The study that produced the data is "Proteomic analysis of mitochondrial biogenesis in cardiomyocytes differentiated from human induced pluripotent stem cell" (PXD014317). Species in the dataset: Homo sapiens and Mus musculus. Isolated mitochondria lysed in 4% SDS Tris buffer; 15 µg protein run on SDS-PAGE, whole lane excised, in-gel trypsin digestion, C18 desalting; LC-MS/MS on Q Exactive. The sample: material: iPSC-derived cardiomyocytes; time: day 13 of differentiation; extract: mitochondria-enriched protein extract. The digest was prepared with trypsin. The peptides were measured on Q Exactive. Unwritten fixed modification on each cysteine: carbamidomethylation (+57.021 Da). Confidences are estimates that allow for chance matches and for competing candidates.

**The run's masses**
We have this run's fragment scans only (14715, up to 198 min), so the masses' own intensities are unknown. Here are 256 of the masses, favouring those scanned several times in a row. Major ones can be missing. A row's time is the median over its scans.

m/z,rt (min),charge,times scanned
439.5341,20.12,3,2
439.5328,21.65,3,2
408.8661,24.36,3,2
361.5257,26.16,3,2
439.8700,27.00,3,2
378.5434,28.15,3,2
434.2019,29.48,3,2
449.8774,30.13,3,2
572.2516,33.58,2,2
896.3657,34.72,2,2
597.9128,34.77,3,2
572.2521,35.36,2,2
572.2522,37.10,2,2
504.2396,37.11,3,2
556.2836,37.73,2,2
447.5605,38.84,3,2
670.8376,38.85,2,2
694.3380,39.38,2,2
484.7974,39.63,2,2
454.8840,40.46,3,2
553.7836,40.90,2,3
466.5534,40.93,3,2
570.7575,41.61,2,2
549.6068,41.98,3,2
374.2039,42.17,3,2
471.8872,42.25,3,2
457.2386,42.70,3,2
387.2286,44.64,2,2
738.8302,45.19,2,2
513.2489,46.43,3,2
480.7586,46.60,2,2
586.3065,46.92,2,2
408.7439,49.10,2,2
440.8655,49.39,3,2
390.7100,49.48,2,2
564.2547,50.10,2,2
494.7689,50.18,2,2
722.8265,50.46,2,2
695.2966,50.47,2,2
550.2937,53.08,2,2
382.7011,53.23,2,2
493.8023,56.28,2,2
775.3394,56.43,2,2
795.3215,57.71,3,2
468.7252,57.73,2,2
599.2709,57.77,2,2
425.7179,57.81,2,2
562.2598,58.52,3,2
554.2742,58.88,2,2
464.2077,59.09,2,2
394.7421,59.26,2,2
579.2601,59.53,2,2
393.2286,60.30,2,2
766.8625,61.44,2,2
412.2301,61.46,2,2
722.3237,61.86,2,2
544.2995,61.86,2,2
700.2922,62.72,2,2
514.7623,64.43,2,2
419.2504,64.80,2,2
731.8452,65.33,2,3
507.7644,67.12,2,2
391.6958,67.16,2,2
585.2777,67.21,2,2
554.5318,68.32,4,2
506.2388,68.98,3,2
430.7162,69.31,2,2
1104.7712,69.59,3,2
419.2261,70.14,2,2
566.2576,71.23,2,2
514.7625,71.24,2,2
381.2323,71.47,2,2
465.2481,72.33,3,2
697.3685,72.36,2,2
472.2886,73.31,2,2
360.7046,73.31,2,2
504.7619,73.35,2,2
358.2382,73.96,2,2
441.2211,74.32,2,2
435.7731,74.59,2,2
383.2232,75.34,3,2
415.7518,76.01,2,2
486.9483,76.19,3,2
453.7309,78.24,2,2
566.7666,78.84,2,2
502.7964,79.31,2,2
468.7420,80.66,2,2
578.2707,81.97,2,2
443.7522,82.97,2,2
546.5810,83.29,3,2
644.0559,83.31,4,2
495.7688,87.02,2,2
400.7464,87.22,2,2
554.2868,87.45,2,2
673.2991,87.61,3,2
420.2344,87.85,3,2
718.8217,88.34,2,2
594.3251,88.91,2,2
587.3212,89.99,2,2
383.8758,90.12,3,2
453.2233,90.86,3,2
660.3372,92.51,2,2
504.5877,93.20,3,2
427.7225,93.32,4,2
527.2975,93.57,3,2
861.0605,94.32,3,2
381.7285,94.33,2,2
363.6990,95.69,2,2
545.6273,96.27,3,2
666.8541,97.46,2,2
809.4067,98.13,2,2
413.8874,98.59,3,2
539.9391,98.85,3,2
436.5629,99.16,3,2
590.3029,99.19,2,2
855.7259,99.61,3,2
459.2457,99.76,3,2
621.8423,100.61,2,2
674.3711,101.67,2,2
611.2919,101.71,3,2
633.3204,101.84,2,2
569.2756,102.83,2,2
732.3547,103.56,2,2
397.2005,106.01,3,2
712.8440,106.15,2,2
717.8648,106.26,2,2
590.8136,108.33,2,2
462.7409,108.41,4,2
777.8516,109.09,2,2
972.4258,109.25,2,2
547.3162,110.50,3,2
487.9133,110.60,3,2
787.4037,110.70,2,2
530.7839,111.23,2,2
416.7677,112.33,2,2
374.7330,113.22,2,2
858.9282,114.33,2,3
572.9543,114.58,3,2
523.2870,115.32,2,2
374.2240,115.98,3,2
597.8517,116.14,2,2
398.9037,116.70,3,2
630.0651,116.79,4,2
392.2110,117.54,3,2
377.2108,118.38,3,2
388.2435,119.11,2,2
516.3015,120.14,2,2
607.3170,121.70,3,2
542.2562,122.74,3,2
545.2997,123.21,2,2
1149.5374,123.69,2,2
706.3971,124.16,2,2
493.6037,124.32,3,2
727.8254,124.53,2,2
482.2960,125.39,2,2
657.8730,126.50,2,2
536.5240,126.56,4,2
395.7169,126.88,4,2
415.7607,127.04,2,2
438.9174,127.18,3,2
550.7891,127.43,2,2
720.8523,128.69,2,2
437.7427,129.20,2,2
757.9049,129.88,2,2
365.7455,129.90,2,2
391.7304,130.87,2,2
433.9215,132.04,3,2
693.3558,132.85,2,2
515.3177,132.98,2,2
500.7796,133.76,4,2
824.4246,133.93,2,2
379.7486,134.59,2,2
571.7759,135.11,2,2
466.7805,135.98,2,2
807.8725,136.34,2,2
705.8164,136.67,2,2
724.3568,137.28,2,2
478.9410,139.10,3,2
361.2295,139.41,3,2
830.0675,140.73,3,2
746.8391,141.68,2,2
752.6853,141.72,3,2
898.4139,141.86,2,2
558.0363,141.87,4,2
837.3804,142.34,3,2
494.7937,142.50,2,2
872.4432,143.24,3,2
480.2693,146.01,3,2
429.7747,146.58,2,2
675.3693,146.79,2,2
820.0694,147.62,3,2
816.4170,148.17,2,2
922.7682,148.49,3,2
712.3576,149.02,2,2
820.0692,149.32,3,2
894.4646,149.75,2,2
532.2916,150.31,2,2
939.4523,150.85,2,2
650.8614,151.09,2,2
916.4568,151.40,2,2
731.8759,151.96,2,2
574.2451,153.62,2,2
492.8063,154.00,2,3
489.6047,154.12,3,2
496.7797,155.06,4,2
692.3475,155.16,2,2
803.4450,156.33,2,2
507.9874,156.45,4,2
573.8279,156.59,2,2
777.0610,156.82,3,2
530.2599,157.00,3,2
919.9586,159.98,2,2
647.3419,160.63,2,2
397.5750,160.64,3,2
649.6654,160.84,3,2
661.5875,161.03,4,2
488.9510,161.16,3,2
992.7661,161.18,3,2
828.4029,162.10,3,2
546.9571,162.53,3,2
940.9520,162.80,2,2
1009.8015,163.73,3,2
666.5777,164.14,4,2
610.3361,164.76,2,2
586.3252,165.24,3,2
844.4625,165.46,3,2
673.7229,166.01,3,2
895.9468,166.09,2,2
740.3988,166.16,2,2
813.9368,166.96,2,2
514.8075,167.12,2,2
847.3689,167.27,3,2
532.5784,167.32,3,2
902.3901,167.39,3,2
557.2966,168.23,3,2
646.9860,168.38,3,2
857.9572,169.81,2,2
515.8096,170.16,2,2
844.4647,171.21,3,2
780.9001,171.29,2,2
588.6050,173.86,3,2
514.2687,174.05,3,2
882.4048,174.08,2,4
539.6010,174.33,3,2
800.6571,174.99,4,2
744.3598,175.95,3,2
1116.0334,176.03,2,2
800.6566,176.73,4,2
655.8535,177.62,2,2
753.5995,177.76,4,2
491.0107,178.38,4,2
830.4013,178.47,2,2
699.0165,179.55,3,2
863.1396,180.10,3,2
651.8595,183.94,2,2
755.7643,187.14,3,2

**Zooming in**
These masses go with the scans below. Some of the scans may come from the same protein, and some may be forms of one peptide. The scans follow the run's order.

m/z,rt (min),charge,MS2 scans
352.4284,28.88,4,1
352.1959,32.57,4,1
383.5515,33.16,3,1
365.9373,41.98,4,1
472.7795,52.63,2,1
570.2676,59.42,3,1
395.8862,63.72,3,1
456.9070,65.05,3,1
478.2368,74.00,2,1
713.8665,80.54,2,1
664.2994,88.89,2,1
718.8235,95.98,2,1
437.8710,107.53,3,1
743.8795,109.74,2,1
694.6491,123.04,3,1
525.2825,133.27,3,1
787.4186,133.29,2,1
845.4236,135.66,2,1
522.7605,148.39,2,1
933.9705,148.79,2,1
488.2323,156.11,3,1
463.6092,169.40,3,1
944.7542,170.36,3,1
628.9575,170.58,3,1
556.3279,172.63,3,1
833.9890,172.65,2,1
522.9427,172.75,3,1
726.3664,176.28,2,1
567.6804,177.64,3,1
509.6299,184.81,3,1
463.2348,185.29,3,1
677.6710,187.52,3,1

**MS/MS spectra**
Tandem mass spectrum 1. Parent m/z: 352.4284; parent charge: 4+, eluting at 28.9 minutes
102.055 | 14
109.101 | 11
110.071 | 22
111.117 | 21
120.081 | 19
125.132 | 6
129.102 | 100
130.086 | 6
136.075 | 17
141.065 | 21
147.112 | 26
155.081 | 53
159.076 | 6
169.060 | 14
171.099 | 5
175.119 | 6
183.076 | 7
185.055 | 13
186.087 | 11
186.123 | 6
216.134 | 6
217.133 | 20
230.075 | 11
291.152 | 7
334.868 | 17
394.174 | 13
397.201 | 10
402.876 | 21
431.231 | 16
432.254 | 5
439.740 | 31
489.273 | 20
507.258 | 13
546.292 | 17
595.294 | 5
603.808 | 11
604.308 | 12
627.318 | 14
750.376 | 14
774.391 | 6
Putative peptide: EADNVKDKLCSK [confident, 99%]
Protein: Protein canopy homolog 2 (CNPY2, Q9Y2B0)
Explained peaks: y1+ at 147.112; y3+ at 394.174; y4+ at 507.258; y6+ at 750.376; y7++ at 439.740; y8++ at 489.273; y9++ at 546.292; y10++ at 603.808; y10+++ at 402.876; y1-H2O+ at 129.102; y1-NH3+ at 130.086; y2-H2O+ at 216.134; y7-NH3++ at 431.231; y10-NH3++ at 595.294; b2-H2O+ at 183.076; a1+ at 102.055; y10++ 13C at 604.308

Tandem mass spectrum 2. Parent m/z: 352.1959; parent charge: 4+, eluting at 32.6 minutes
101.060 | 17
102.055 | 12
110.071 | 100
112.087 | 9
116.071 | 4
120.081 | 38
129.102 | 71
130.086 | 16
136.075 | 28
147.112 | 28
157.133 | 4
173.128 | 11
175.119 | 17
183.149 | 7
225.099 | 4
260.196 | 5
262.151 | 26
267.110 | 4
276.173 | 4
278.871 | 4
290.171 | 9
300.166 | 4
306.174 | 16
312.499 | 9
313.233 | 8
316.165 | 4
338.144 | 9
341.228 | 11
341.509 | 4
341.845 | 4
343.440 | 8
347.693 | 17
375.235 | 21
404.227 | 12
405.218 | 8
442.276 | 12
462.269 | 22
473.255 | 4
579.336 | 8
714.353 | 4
Putative peptide: RALTHIDHSLSR [confident, 99%]
Protein: Methionine--tRNA ligase, cytoplasmic (MARS1, P56192)
Explained peaks: y1+ at 175.119; y2+ at 262.151; y3+ at 375.235; y4+ at 462.269; y5++ at 300.166; y6+ at 714.353; b3+ at 341.228; b4+ at 442.276; b5+ at 579.336; b5++ at 290.171; b7++ at 404.227; y7-H2O++ at 405.218; a3+ at 313.233; p-H2O++++ at 347.693; internal-HS at 225.099; imm. H at 110.071; imm. R-NH3 at 112.087

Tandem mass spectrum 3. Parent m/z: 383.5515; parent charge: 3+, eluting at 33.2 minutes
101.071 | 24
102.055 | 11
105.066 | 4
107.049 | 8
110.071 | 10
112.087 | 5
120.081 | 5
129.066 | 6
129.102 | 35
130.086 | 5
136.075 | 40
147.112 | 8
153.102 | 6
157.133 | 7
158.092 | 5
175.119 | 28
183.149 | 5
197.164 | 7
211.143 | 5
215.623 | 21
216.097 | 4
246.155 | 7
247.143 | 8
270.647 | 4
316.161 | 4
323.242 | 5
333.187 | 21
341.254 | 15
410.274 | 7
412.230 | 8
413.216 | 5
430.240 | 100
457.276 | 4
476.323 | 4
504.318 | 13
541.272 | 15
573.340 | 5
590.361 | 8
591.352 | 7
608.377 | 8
Putative peptide: KVIYSQPSAR [confident, 99%]
Protein: Junctional adhesion molecule A (F11R, Q9Y624)
Explained peaks: y1+ at 175.119; y2+ at 246.155; y3+ at 333.187; y4+ at 430.240; y4++ at 215.623; b3+ at 341.254; b4+ at 504.318; b5+ at 591.352; y1-NH3+ at 158.092; y3-NH3+ at 316.161; y4-H2O+ at 412.230; y4-NH3+ at 413.216; y5-NH3+ at 541.272; y5-H2O++ at 270.647; b2-NH3+ at 211.143; b3-H2O+ at 323.242; b5-H2O+ at 573.340; a4+ at 476.323; internal-SQ at 216.097; imm. Q at 101.071; imm. R-NH3 at 112.087; imm. Y at 136.075

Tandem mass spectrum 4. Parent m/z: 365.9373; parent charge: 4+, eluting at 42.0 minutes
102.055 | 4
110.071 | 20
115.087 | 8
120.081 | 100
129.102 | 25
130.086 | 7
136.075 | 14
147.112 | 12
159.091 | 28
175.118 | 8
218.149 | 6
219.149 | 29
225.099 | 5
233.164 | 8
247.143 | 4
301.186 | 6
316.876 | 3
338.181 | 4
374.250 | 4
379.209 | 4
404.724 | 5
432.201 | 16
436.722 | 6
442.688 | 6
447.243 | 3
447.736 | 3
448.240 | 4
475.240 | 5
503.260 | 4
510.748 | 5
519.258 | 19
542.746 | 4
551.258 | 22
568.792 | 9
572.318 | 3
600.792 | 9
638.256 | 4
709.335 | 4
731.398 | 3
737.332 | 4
Putative peptide: IFVNDDRHVM[+15.9949]AK [confident, 99%]
Protein: Interleukin enhancer-binding factor 3 (ILF3, Q12906)
Explained peaks: y1+ at 147.112; y2+ at 218.149; y6++ at 379.209; y7++ at 436.722; y9++ at 551.258; y10++ at 600.792; y1-H2O+ at 129.102; y1-NH3+ at 130.086; y3-CH4SO+ at 301.186; y7-CH4SO++ at 404.724; y9-CH4SO++ at 519.258; y9-NH3++ at 542.746; y10-CH4SO++ at 568.792; a2+ at 233.164; internal-FV-CO at 219.149; internal-FV at 247.143; imm. H at 110.071; imm. F at 120.081

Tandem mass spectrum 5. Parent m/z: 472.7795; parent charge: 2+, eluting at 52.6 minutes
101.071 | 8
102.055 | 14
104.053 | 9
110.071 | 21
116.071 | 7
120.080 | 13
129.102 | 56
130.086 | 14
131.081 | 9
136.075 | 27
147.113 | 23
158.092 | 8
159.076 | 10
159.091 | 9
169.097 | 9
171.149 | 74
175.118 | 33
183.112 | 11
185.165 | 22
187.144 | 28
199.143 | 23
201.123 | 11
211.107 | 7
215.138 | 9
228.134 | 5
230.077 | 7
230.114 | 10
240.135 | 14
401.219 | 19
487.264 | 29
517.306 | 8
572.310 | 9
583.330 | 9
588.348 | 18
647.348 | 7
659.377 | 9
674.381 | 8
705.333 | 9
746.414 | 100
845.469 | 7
Putative peptide: VVSAATQLR [confident, 99%]
Protein: Reticulon-2 (RTN2, O75298)
Explained peaks: y1+ at 175.118; y4+ at 517.306; y5+ at 588.348; y6+ at 659.377; y7+ at 746.414; y8+ at 845.469; b2+ at 199.143; y1-NH3+ at 158.092; a2+ at 171.149; internal-SAA at 230.114; imm. Q at 101.071

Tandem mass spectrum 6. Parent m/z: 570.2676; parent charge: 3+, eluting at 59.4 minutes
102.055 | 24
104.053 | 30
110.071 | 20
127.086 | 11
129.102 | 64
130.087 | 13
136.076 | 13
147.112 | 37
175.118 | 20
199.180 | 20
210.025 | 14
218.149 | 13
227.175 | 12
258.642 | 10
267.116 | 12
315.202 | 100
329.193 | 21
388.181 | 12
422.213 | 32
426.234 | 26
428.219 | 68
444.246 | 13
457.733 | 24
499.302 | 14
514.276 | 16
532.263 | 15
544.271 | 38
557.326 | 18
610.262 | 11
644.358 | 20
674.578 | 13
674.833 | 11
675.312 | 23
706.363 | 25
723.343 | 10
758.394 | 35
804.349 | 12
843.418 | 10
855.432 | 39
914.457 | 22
Putative peptide: SGKDGVMEM[+15.9949]NSIEPAK [confident, 98%]
Protein: Solute carrier family 2, facilitated glucose transporter member 3 (SLC2A3, P11169)
Explained peaks: y1+ at 147.112; y2+ at 218.149; y3+ at 315.202; y4+ at 444.246; y5+ at 557.326; y6+ at 644.358; y7+ at 758.394; b4+ at 388.181; b6+ at 544.271; b7+ at 675.312; b8+ at 804.349; y1-H2O+ at 129.102; y1-NH3+ at 130.087; y4-H2O+ at 426.234; imm. E at 102.055; imm. M at 104.053

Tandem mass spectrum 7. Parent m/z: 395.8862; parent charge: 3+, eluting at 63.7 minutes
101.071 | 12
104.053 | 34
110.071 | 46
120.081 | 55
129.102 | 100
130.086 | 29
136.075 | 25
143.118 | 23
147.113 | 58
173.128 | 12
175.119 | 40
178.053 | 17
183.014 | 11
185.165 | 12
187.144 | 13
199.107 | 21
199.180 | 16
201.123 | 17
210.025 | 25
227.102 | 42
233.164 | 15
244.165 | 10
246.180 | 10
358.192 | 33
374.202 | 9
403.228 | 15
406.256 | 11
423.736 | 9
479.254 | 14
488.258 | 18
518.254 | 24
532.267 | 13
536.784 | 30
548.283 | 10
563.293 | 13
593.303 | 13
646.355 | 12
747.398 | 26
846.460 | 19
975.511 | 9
Putative peptide: LPEVTKDVER [confident, 99%]
Protein: Serpin H1 (SERPINH1, P50454)
Explained peaks: y1+ at 175.119; y3+ at 403.228; y4+ at 518.254; y5+ at 646.355; y6+ at 747.398; y6++ at 374.202; y7+ at 846.460; y7++ at 423.736; y8+ at 975.511; y8++ at 488.258; y9++ at 536.784; y9+++ at 358.192; y8-H2O++ at 479.254

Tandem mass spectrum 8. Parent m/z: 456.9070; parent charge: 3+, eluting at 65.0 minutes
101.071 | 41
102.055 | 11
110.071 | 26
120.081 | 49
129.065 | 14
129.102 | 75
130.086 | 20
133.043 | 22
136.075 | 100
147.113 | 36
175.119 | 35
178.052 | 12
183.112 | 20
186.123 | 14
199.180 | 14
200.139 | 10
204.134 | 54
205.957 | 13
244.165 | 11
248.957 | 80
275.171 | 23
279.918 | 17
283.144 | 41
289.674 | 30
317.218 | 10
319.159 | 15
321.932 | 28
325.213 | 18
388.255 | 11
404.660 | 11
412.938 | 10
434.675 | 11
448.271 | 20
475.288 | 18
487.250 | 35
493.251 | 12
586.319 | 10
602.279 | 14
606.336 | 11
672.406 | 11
Putative peptide: GAVHQLCQSLAGK [confident, 99%]
Protein: Dihydropteridine reductase (QDPR, P09417)
Explained peaks: y1+ at 147.113; y2+ at 204.134; y3+ at 275.171; y4+ at 388.255; y5+ at 475.288; b2+ at 129.065; b5+ at 493.251; b6+ at 606.336; y1-H2O+ at 129.102; y1-NH3+ at 130.086; y2-H2O+ at 186.123; y6-NH3+ at 586.319; a2+ at 101.071; a3+ at 200.139; imm. H at 110.071; imm. C(cam) at 133.043

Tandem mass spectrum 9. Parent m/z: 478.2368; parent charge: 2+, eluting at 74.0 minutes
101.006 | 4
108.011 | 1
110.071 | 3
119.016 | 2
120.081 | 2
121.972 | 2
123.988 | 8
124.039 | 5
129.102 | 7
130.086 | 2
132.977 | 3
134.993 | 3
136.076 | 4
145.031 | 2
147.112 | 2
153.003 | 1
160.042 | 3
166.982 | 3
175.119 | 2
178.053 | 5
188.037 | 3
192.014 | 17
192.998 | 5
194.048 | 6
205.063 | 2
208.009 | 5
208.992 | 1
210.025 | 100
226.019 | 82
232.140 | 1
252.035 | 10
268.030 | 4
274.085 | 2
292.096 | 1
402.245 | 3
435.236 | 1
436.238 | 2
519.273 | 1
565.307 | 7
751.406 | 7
Putative peptide: GM[+15.9949]SVYGLGR [fairly confident, 90%]
Protein: Calponin-3 (CNN3, Q15417)
Explained peaks: y1+ at 175.119; y2+ at 232.140; y4+ at 402.245; y5+ at 565.307; y7+ at 751.406; b2+ at 205.063; b3+ at 292.096; b3-H2O+ at 274.085; imm. Y at 136.076

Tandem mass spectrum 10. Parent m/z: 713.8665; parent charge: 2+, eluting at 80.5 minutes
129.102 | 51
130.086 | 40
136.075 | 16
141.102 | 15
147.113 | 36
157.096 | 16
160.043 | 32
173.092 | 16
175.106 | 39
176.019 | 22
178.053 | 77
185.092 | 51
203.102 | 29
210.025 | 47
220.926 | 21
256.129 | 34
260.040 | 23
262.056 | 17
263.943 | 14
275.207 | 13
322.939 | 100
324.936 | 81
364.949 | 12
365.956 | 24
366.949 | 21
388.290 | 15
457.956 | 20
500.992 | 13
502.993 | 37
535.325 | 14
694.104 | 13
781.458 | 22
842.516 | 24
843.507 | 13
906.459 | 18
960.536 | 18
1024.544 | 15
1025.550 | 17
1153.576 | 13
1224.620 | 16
Putative peptide: TTAENEFVM[+15.9949]LKK [confident, 99%]
Protein: Keratin, type II cytoskeletal 5 (KRT5, P13647) (or a close relative), a common contaminant
Explained peaks: y1+ at 147.113; y2+ at 275.207; y3+ at 388.290; y4+ at 535.325; y6+ at 781.458; y8+ at 1024.544; y9+ at 1153.576; y10+ at 1224.620; b2+ at 203.102; y1-H2O+ at 129.102; y1-NH3+ at 130.086; b2-H2O+ at 185.092; b3-H2O+ at 256.129; a2+ at 175.106; y8+ 13C at 1025.550

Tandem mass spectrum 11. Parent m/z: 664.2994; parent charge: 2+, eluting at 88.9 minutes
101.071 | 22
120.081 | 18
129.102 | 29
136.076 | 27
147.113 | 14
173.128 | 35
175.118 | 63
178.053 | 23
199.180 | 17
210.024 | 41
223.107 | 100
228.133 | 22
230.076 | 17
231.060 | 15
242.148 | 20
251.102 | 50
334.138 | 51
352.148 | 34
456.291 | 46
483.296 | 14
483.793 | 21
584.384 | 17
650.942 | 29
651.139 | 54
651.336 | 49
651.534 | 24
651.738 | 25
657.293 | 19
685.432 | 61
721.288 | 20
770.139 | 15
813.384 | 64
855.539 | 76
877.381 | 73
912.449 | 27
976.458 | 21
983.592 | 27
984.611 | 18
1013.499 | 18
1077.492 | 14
Putative peptide: SYTVGVMM[+15.9949]MHR [tentative, 40%]; else SYTVGVM[+15.9949]MMHR [doubtful, 35%]; else SYTVGVMMM[+15.9949]HR [doubtful, 25%]
Protein: Serpin H1 (SERPINH1, P50454)
Explained peaks for the leading candidate: y1+ at 175.118; y5+ at 721.288; y7+ at 877.381; y8+ at 976.458; y9+ at 1077.492; b2+ at 251.102; b3+ at 352.148; y5-CH4SO+ at 657.293; y7-CH4SO+ at 813.384; y8-CH4SO+ at 912.449; y9-CH4SO+ at 1013.499; b3-H2O+ at 334.138; a2+ at 223.107; imm. Y at 136.076

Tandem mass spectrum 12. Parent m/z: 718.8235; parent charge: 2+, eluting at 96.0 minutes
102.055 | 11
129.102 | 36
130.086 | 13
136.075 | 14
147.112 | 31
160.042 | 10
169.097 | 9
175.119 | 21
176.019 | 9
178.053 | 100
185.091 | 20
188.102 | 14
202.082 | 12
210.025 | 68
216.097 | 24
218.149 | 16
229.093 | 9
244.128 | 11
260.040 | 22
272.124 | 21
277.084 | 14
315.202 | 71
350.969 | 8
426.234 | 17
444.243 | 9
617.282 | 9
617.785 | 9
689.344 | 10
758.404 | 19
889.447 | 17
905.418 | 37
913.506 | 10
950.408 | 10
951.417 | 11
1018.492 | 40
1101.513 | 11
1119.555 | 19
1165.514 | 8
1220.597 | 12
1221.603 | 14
Relative to scan 6, the neutral mass is about 272.15 Da lighter. The peaks in common include scan 6's y1+, y2+, y3+, y4+ and y7+. Shifted by that mass: that scan's b6+ to 272.124 (b3+ here).
Putative peptide: DGVM[+15.9949]EMNSIEPAK [confident, 99%]
Protein: Solute carrier family 2, facilitated glucose transporter member 3 (SLC2A3, P11169)
Explained peaks: y1+ at 147.112; y2+ at 218.149; y3+ at 315.202; y4+ at 444.243; y7+ at 758.404; y8+ at 889.447; y9+ at 1018.492; y10+ at 1165.514; b3+ at 272.124; y1-H2O+ at 129.102; y1-NH3+ at 130.086; y4-H2O+ at 426.234; a3+ at 244.128; imm. E at 102.055

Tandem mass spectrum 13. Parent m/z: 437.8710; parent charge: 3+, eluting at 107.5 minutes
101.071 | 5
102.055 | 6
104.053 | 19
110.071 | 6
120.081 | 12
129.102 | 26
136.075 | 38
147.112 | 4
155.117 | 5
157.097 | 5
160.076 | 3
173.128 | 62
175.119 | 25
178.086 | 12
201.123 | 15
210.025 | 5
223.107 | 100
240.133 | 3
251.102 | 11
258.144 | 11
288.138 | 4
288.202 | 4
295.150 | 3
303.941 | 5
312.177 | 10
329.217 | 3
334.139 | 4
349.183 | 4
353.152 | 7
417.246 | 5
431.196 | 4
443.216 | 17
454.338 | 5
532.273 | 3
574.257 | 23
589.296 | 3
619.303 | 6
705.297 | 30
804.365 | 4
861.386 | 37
Putative peptide: SYTVGVMMMHR [confident, 99%]
Protein: Serpin H1 (SERPINH1, P50454)
Explained peaks: y1+ at 175.119; y2+ at 312.177; y3+ at 443.216; y4+ at 574.257; y5+ at 705.297; y5++ at 353.152; y6+ at 804.365; y7+ at 861.386; y7++ at 431.196; b2+ at 251.102; y2-NH3+ at 295.150; b3-H2O+ at 334.139; b6-H2O+ at 589.296; a2+ at 223.107; internal-VG-CO at 129.102; internal-VG at 157.097; internal-TV-CO at 173.128; internal-TV at 201.123; internal-TVG-H2O at 240.133; internal-TVG at 258.144; internal-GVM at 288.138; imm. M at 104.053; imm. H at 110.071; imm. Y at 136.075

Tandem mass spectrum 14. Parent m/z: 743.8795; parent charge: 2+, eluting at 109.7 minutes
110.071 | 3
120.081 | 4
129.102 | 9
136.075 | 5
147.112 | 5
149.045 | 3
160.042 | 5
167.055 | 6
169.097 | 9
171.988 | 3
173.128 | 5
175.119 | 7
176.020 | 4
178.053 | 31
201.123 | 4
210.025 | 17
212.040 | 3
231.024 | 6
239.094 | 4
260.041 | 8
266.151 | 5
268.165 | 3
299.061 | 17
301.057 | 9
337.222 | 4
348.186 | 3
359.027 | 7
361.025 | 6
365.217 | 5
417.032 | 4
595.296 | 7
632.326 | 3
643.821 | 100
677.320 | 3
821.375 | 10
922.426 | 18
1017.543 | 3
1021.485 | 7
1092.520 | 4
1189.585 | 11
Putative peptide: VTPPAVTGSPEFER [confident, 99%]
Protein: Microsomal glutathione S-transferase 2 (MGST2, Q99735)
Explained peaks: y1+ at 175.119; y5+ at 677.320; y7+ at 821.375; y8+ at 922.426; y9+ at 1021.485; y10+ at 1092.520; y11+ at 1189.585; y11++ at 595.296; y12++ at 643.821; b2+ at 201.123; a2+ at 173.128; internal-PA at 169.097; internal-PPA at 266.151; internal-PAV at 268.165; internal-PPAV at 365.217; imm. F at 120.081

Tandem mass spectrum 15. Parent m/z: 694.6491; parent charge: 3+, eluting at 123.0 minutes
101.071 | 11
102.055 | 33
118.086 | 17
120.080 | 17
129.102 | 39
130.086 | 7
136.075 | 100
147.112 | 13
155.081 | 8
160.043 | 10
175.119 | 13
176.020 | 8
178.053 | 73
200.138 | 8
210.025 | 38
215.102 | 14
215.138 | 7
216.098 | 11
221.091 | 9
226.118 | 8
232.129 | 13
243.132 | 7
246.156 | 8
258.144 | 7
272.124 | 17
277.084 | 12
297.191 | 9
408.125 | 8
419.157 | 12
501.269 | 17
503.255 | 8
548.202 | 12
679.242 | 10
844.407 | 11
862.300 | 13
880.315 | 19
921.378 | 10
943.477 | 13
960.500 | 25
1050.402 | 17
Putative peptide: DGVM[+15.9949]EMNSIEPAKETTTNV [fairly confident, 90%]
Protein: Solute carrier family 2, facilitated glucose transporter member 3 (SLC2A3, P11169)
Explained peaks: y1+ at 118.086; y2+ at 232.129; y9+ at 960.500; b3+ at 272.124; b4+ at 419.157; b5+ at 548.202; b6+ at 679.242; b8+ at 880.315; y2-NH3+ at 215.102; y9-NH3+ at 943.477; b8-H2O+ at 862.300; internal-PAK at 297.191; internal-M[+15.9949]EM at 408.125; imm. E at 102.055

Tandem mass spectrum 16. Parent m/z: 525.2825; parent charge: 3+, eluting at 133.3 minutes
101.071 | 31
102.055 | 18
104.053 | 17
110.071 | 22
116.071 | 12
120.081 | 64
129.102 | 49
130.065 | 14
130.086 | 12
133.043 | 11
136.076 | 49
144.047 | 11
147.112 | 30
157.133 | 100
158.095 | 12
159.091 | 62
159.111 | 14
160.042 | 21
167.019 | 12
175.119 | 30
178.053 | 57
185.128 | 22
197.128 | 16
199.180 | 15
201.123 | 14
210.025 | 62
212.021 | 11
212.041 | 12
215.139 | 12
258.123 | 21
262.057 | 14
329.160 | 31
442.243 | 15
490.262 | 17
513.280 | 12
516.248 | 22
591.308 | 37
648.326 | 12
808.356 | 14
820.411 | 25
Putative peptide: AIWAALQTQTSNAAK [confident, 99%]
Protein: UDP-glucose:glycoprotein glucosyltransferase 1 (UGGT1, Q9NYU2)
Explained peaks: y1+ at 147.112; y5+ at 490.262; y6+ at 591.308; y8+ at 820.411; b2+ at 185.128; b4+ at 442.243; b5+ at 513.280; y1-H2O+ at 129.102; y1-NH3+ at 130.086; y2-NH3+ at 201.123; a2+ at 157.133; internal-WAA at 329.160; imm. Q at 101.071; imm. W at 159.091

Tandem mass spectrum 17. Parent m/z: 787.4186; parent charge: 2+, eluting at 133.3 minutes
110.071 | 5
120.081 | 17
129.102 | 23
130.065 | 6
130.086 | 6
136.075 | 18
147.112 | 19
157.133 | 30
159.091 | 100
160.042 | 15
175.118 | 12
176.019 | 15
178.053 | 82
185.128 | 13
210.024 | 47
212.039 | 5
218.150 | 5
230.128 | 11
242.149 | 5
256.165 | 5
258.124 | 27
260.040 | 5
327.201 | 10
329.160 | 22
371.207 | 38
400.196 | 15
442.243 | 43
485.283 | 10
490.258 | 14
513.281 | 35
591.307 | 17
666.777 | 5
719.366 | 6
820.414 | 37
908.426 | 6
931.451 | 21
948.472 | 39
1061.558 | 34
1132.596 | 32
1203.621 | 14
Same neutral mass as scan 16, in a different charge state and at about the same time. Shared peaks include scan 16's b2+, b4+, b5+, y1+, y5+, y6+ and y8+.
Putative peptide: AIWAALQTQTSNAAK [confident, 99%]
Protein: UDP-glucose:glycoprotein glucosyltransferase 1 (UGGT1, Q9NYU2)
Explained peaks: y1+ at 147.112; y2+ at 218.150; y5+ at 490.258; y6+ at 591.307; y7+ at 719.366; y8+ at 820.414; y9+ at 948.472; y10+ at 1061.558; y11+ at 1132.596; y12+ at 1203.621; b2+ at 185.128; b3+ at 371.207; b4+ at 442.243; b5+ at 513.281; y1-H2O+ at 129.102; y1-NH3+ at 130.086; y9-NH3+ at 931.451; a2+ at 157.133; a5+ at 485.283; internal-WA-CO at 230.128; internal-LQ at 242.149; internal-AAL at 256.165; internal-WA at 258.124; internal-WAA at 329.160; imm. W at 159.091

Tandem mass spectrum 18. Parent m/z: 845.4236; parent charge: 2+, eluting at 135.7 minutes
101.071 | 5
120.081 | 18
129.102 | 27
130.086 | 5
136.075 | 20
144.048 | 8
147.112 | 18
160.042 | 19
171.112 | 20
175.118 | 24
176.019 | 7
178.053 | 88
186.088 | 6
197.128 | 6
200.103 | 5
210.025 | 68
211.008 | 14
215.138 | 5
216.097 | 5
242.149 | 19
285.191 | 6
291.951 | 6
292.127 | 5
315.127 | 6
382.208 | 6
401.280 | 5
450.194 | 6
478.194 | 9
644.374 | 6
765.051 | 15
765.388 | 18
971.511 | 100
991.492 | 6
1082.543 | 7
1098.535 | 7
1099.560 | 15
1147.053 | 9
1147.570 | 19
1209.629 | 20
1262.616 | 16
Putative peptide: IGAADYQPTEQDILR [confident, 99%]
Protein: Guanine nucleotide-binding protein G(o) subunit alpha (GNAO1, P09471)
Explained peaks: y1+ at 175.118; y3+ at 401.280; y5+ at 644.374; y8+ at 971.511; y9+ at 1099.560; y10+ at 1262.616; b2+ at 171.112; b3+ at 242.149; y9-NH3+ at 1082.543; internal-GAA at 200.103; internal-GAAD at 315.127; internal-ADYQ at 478.194; imm. Q at 101.071; imm. Y at 136.075

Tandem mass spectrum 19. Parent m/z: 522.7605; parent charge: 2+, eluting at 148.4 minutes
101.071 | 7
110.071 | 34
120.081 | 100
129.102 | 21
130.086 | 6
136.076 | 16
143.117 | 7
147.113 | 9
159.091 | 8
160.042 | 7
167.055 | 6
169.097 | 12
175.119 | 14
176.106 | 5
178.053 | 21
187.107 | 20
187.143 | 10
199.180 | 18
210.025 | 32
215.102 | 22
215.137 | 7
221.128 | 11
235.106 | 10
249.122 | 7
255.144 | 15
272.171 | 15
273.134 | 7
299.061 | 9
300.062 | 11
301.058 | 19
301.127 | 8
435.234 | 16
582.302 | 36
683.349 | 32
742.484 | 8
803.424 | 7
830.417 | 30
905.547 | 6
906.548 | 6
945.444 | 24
Putative peptide: VDFTFYPR [confident, 99%]
Protein: 5'-nucleotidase domain-containing protein 2 (NT5DC2, Q9H857)
Explained peaks: y1+ at 175.119; y2+ at 272.171; y3+ at 435.234; y4+ at 582.302; y5+ at 683.349; y6+ at 830.417; y7+ at 945.444; b2+ at 215.102; y2-NH3+ at 255.144; a2+ at 187.107; internal-FT-CO at 221.128; internal-FT at 249.122; imm. F at 120.081; imm. Y at 136.076

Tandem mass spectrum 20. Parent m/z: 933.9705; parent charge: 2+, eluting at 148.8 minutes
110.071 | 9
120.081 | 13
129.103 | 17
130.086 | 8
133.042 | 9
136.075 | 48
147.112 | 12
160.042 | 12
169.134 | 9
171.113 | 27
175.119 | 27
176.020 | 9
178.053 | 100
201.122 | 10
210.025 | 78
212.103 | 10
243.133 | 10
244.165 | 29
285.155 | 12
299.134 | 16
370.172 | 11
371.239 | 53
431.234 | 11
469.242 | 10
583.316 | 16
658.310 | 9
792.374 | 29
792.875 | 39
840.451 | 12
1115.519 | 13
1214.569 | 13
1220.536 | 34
Putative peptide: VAIPNSAVDCSGLPDPVR [fairly confident, 90%]
Protein: Endosome/lysosome-associated apoptosis and autophagy regulator family member 2 (ELAPOR2, A8MWY0)
Explained peaks: y1+ at 175.119; y3+ at 371.239; y5+ at 583.316; y8+ at 840.451; y10+ at 1115.519; y11+ at 1214.569; y15++ at 792.374; b2+ at 171.113; y4-NH3+ at 469.242; internal-PNS at 299.134; internal-PNSA at 370.172; imm. C(cam) at 133.042; y15++ 13C at 792.875

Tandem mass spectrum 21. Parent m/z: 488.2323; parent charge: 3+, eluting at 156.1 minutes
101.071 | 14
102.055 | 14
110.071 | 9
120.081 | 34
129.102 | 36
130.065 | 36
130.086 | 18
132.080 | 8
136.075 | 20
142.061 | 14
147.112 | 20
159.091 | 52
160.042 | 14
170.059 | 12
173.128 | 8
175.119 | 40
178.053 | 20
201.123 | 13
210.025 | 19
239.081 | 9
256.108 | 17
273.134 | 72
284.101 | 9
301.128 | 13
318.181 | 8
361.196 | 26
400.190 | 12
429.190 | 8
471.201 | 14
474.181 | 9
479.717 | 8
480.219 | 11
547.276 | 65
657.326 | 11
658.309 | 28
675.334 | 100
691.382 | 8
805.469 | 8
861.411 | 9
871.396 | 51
Putative peptide: unassigned

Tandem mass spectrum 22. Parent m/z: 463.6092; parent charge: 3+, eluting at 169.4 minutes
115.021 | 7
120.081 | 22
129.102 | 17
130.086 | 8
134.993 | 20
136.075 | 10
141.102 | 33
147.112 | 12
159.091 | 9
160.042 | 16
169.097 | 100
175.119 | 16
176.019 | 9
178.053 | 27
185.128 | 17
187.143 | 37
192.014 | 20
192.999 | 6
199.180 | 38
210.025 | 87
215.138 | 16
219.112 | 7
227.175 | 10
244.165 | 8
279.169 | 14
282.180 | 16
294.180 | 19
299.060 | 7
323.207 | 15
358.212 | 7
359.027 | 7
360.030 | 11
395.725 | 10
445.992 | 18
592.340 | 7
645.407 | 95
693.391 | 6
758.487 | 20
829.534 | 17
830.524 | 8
Putative peptide: IITLTGPTNAIFK [confident, 99%]
Protein: Poly(rC)-binding protein 1 (PCBP1, Q15365)
Explained peaks: y1+ at 147.112; y2+ at 294.180; y5+ at 592.340; y6+ at 693.391; y7++ at 395.725; b2+ at 227.175; y1-H2O+ at 129.102; y1-NH3+ at 130.086; a2+ at 199.180; imm. F at 120.081

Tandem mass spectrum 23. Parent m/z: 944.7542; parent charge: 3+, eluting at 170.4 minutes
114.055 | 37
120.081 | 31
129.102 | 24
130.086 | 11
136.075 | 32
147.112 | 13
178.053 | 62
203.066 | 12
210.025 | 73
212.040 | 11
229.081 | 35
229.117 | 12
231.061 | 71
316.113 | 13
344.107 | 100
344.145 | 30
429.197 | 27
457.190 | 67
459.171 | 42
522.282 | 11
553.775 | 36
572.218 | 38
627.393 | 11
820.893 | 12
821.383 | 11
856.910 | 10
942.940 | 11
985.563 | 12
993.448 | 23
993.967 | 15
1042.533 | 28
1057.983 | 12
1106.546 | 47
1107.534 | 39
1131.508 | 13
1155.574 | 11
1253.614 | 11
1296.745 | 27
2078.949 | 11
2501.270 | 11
Putative peptide: [+42.0106]-ADDLDFETGDAGASATFPM[+15.9949]QCSALRK [fairly confident, 90%]
Protein: Eukaryotic translation initiation factor 5A-1 (EIF5A, P63241) (or a close relative)
Explained peaks: y1+ at 147.112; y9+ at 1106.546; y9++ at 553.775; y10+ at 1253.614; y15++ at 820.893; b1+ at 114.055; b2+ at 229.081; b3+ at 344.107; b4+ at 457.190; b5+ at 572.218; y1-H2O+ at 129.102; y1-NH3+ at 130.086; a3+ at 316.113; a4+ at 429.197; internal-DD-CO at 203.066; internal-DL at 229.117; internal-DD at 231.061; internal-DDL at 344.145; internal-DDLD at 459.171; imm. F at 120.081

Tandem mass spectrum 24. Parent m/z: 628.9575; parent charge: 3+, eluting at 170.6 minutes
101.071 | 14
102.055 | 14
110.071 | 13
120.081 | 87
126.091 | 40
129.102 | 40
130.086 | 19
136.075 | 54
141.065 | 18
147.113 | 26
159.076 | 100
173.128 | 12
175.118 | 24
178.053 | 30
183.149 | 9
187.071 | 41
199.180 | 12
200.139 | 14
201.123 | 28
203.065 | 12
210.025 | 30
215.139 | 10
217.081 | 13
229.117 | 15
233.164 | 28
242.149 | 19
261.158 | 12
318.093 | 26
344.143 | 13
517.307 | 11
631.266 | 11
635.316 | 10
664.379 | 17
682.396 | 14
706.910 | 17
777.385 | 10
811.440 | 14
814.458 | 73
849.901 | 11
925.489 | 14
Putative peptide: DASDDLDDLNFFNQKK [fairly confident, 90%]
Protein: Eukaryotic translation initiation factor 2 subunit 2 (EIF2S2, P20042)
Explained peaks: y1+ at 147.113; y4+ at 517.307; y5+ at 664.379; y6+ at 811.440; y7+ at 925.489; y14++ at 849.901; b2+ at 187.071; y1-H2O+ at 129.102; y1-NH3+ at 130.086; a2+ at 159.076; internal-SDD at 318.093; internal-DDL at 344.143; imm. Q at 101.071; imm. F at 120.081

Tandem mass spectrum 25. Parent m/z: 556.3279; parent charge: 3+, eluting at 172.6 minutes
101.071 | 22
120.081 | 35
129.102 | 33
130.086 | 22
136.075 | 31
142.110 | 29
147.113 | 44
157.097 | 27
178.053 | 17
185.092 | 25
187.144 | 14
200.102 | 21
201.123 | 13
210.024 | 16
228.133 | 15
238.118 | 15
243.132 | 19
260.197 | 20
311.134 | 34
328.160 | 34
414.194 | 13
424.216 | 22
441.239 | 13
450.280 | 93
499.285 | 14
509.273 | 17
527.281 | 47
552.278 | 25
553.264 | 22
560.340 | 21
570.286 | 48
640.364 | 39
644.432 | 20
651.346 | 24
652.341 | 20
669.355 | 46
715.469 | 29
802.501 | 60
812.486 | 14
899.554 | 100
Putative peptide: QAQIEVVPSASALIIK [confident, 99%]
Protein: Large ribosomal subunit protein uL11 (RPL12, P30050)
Explained peaks: y1+ at 147.113; y2+ at 260.197; y3++ at 187.144; y6+ at 644.432; y7+ at 715.469; y8+ at 802.501; y9+ at 899.554; y9++ at 450.280; b2+ at 200.102; b3+ at 328.160; b5+ at 570.286; b6+ at 669.355; y1-H2O+ at 129.102; y1-NH3+ at 130.086; b3-NH3+ at 311.134; b4-NH3+ at 424.216; b5-H2O+ at 552.278; b5-NH3+ at 553.264; b6-H2O+ at 651.346; a1+ at 101.071; internal-PS-CO at 157.097; internal-PS at 185.092; internal-IE at 243.132; internal-PSASA at 414.194; internal-PSASAL at 527.281

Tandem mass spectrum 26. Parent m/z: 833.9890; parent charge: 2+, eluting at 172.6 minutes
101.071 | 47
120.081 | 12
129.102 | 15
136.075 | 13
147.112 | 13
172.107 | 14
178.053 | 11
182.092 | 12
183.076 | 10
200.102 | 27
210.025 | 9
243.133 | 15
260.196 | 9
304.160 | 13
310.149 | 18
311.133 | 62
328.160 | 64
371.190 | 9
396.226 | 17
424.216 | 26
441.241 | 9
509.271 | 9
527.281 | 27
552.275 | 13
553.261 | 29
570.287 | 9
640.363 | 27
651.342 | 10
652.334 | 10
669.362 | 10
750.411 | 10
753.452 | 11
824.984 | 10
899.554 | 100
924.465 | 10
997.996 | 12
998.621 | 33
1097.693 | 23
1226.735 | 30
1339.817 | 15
Same neutral mass as scan 25, in a different charge state and at about the same time. The peaks in common include that scan's b2+, b3+, b5+, b6+, y1+, y2+ and y9+.
Putative peptide: QAQIEVVPSASALIIK [confident, 99%]
Protein: Large ribosomal subunit protein uL11 (RPL12, P30050)
Explained peaks: y1+ at 147.112; y2+ at 260.196; y9+ at 899.554; y10+ at 998.621; y11+ at 1097.693; y12+ at 1226.735; y13+ at 1339.817; b2+ at 200.102; b3+ at 328.160; b4+ at 441.241; b5+ at 570.287; b6+ at 669.362; y1-H2O+ at 129.102; b2-H2O+ at 182.092; b2-NH3+ at 183.076; b3-H2O+ at 310.149; b3-NH3+ at 311.133; b4-NH3+ at 424.216; b5-H2O+ at 552.275; b5-NH3+ at 553.261; b6-H2O+ at 651.342; b6-NH3+ at 652.334; b7-H2O+ at 750.411; a1+ at 101.071; a2+ at 172.107; p-H2O++ at 824.984; internal-IE at 243.133; internal-QIE at 371.190; internal-PSASAL at 527.281

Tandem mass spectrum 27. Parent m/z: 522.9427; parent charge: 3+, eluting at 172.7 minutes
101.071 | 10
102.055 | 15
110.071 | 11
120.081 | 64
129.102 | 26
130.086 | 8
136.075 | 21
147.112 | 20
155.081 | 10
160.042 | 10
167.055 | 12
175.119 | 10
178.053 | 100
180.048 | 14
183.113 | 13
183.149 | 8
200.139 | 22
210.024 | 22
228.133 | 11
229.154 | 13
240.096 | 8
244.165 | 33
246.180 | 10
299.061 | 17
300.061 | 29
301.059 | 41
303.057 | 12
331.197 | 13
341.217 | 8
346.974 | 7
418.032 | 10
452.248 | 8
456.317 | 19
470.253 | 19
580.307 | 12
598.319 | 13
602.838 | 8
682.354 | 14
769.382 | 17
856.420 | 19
Putative peptide: QVIEQLSSGFFSPK [confident, 99%]
Protein: Glycogen phosphorylase, muscle form (PYGM, P11217)
Explained peaks: y1+ at 147.112; y2+ at 244.165; y3+ at 331.197; y6+ at 682.354; y7+ at 769.382; y8+ at 856.420; b2+ at 228.133; b3+ at 341.217; b5+ at 598.319; y1-H2O+ at 129.102; y1-NH3+ at 130.086; b4-H2O+ at 452.248; b5-H2O+ at 580.307; a1+ at 101.071; a2+ at 200.139; imm. E at 102.055; imm. F at 120.081

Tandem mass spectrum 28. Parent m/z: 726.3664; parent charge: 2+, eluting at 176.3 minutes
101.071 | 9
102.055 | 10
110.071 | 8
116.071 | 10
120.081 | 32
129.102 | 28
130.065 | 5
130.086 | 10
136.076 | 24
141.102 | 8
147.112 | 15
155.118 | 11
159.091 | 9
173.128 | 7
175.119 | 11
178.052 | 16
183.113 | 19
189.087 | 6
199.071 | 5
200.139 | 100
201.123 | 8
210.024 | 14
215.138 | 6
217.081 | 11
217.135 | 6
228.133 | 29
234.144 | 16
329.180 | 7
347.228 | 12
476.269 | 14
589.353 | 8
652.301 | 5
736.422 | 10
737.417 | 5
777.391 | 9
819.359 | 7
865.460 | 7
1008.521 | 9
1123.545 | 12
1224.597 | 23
Putative peptide: KAEEKYEALENK [tentative, 45%]; else other [tentative, 55%]
Protein: Structural maintenance of chromosomes protein 2 (Smc2, Q8CG48, Mus musculus), if the peptide is right
Explained peaks: y1+ at 147.112; y9+ at 1123.545; b2+ at 200.139; b3+ at 329.180; y1-H2O+ at 129.102; y1-NH3+ at 130.086; b2-NH3+ at 183.113; imm. E at 102.055; imm. Y at 136.076

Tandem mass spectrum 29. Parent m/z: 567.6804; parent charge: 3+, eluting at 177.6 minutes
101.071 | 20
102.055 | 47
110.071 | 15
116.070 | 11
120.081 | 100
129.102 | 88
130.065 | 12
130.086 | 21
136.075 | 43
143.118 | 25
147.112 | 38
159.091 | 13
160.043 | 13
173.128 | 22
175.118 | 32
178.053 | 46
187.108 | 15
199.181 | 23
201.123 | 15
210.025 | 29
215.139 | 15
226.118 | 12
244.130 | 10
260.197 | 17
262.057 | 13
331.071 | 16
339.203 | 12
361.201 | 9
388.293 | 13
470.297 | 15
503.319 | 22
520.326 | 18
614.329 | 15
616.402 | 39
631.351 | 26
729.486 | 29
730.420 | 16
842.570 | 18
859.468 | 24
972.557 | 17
Putative peptide: KLNFQVELLLDKLK [confident, 99%]
Protein: Integrin alpha-V (ITGAV, P06756)
Explained peaks: y1+ at 147.112; y2+ at 260.197; y3+ at 388.293; y4+ at 503.319; y5+ at 616.402; y6+ at 729.486; y7+ at 842.570; b5+ at 631.351; b6+ at 730.420; b7+ at 859.468; b8+ at 972.557; y1-H2O+ at 129.102; y1-NH3+ at 130.086; b3-NH3+ at 339.203; b5-NH3+ at 614.329; internal-DK at 244.130; internal-LLDK at 470.297; imm. Q at 101.071; imm. E at 102.055; imm. F at 120.081

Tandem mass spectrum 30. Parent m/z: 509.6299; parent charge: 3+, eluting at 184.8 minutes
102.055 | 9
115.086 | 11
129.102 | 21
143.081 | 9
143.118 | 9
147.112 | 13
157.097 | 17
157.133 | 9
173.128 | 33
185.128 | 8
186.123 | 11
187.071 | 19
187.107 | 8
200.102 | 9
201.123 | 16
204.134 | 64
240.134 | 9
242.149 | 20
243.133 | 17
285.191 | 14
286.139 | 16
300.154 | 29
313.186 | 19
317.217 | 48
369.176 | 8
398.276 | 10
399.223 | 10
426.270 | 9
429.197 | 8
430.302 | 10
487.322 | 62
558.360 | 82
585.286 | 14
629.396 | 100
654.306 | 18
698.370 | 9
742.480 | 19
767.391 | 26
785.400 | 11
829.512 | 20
Putative peptide: EDQILVSLAGLKQI [fairly confident, 90%]
Protein: TBC1 domain family member 5 (TBC1D5, Q92609)
Explained peaks: y5+ at 558.360; y6+ at 629.396; y7+ at 742.480; y8+ at 829.512; b6+ at 698.370; b7+ at 785.400; y2-H2O+ at 242.149; y2-NH3+ at 243.133; b7-H2O+ at 767.391; a1+ at 102.055

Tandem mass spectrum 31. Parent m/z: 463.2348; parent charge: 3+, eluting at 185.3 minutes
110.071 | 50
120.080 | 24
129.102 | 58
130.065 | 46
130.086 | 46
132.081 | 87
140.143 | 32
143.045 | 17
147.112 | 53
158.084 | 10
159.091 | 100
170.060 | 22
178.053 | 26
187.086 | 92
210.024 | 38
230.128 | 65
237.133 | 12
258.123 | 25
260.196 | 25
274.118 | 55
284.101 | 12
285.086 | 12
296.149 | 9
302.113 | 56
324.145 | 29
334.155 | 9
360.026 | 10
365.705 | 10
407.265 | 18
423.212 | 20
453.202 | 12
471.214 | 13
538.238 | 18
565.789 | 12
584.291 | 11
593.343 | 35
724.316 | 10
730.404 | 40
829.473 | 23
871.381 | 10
Putative peptide: AWDWVHWFLK [confident, 99%]
Protein: Membrane-bound acylglycerophosphatidylinositol O-acyltransferase MBOAT7 (MBOAT7, Q96N66)
Explained peaks: y1+ at 147.112; y2+ at 260.196; y3+ at 407.265; y4+ at 593.343; y5+ at 730.404; y5++ at 365.705; y6+ at 829.473; y8++ at 565.789; b2+ at 258.123; y1-H2O+ at 129.102; y1-NH3+ at 130.086; a2+ at 230.128; internal-VH at 237.133; internal-WD-CO at 274.118; internal-HW-CO at 296.149; internal-WD at 302.113; internal-HW at 324.145; internal-WF at 334.155; internal-WVH at 423.212; internal-HWF at 471.214; internal-DWVH at 538.238; imm. H at 110.071; imm. F at 120.080; imm. W at 159.091

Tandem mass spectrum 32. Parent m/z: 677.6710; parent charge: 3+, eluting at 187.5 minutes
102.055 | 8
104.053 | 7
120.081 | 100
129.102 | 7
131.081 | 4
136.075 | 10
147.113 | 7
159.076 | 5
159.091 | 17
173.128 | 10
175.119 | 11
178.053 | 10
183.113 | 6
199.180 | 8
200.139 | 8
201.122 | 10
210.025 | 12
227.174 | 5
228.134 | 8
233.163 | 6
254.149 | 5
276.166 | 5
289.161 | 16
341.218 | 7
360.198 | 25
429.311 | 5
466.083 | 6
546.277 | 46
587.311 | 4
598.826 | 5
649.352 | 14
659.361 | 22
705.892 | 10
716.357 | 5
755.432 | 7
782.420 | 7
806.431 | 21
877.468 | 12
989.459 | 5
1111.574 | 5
Putative peptide: LSASSLTMESFAFLWAGGR [confident, 99%]
Protein: Heterogeneous nuclear ribonucleoprotein U (HNRNPU, Q00839)
Explained peaks: y1+ at 175.119; y3+ at 289.161; y4+ at 360.198; y5+ at 546.277; y6+ at 659.361; y7+ at 806.431; y8+ at 877.468; y10+ at 1111.574; b2+ at 201.122; b2-H2O+ at 183.113; b3-H2O+ at 254.149; b10-H2O+ at 989.459; a2+ at 173.128; internal-SA-CO at 131.081; internal-SA at 159.076; imm. E at 102.055; imm. M at 104.053; imm. F at 120.081; imm. W at 159.091

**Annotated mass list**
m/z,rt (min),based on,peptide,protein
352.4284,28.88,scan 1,EADNVKDKLCSK,CNPY2
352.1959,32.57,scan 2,RALTHIDHSLSR,MARS1
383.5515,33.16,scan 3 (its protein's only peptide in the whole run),KVIYSQPSAR,F11R (rests on one peptide)
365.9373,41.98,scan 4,IFVNDDRHVM[+15.9949]AK,ILF3
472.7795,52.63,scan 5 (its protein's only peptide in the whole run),VVSAATQLR,RTN2 (rests on one peptide)
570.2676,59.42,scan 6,SGKDGVMEM[+15.9949]NSIEPAK,SLC2A3
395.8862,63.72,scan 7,LPEVTKDVER,SERPINH1
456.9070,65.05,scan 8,GAVHQLCQSLAGK,QDPR
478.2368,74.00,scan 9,GM[+15.9949]SVYGLGR,CNN3
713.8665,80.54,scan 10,TTAENEFVM[+15.9949]LKK,"KRT5 (or a close relative), a contaminant"
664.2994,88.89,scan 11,SYTVGVMM[+15.9949]MHR (site uncertain),SERPINH1
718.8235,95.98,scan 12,DGVM[+15.9949]EMNSIEPAK,SLC2A3
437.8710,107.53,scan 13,SYTVGVMMMHR,SERPINH1
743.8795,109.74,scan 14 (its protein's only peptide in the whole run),VTPPAVTGSPEFER,MGST2 (rests on one peptide)
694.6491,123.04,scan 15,DGVM[+15.9949]EMNSIEPAKETTTNV,SLC2A3
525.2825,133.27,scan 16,AIWAALQTQTSNAAK,UGGT1
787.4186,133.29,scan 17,AIWAALQTQTSNAAK,UGGT1
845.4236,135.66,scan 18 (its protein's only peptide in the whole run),IGAADYQPTEQDILR,GNAO1 (rests on one peptide)
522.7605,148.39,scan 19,VDFTFYPR,NT5DC2
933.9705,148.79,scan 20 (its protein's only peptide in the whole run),VAIPNSAVDCSGLPDPVR,ELAPOR2 (rests on one peptide)
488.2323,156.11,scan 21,unlabelled,-
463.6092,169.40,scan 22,IITLTGPTNAIFK,PCBP1
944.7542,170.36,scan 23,[+42.0106]-ADDLDFETGDAGASATFPM[+15.9949]QCSALRK,EIF5A (or a close relative)
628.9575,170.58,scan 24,DASDDLDDLNFFNQKK,EIF2S2
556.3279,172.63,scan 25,QAQIEVVPSASALIIK,RPL12
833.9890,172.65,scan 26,QAQIEVVPSASALIIK,RPL12
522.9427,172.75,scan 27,QVIEQLSSGFFSPK,PYGM
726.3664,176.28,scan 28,KAEEKYEALENK (only a guess),"Smc2, if the peptide is right"
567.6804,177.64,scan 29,KLNFQVELLLDKLK,ITGAV
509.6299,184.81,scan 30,EDQILVSLAGLKQI,TBC1D5
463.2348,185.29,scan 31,AWDWVHWFLK,MBOAT7
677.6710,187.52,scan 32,LSASSLTMESFAFLWAGGR,HNRNPU

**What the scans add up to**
- Scans 6, 12 and 15: 3 peptides of Solute carrier family 2, facilitated glucose transporter member 3 (SLC2A3, P11169). These scans cover residues 475-496 of its 496 residues.
- Scans 7, 11 and 13: 2 peptides of Serpin H1 (SERPINH1, P50454). These scans cover residues 185-194 and 229-239 of its 418 residues.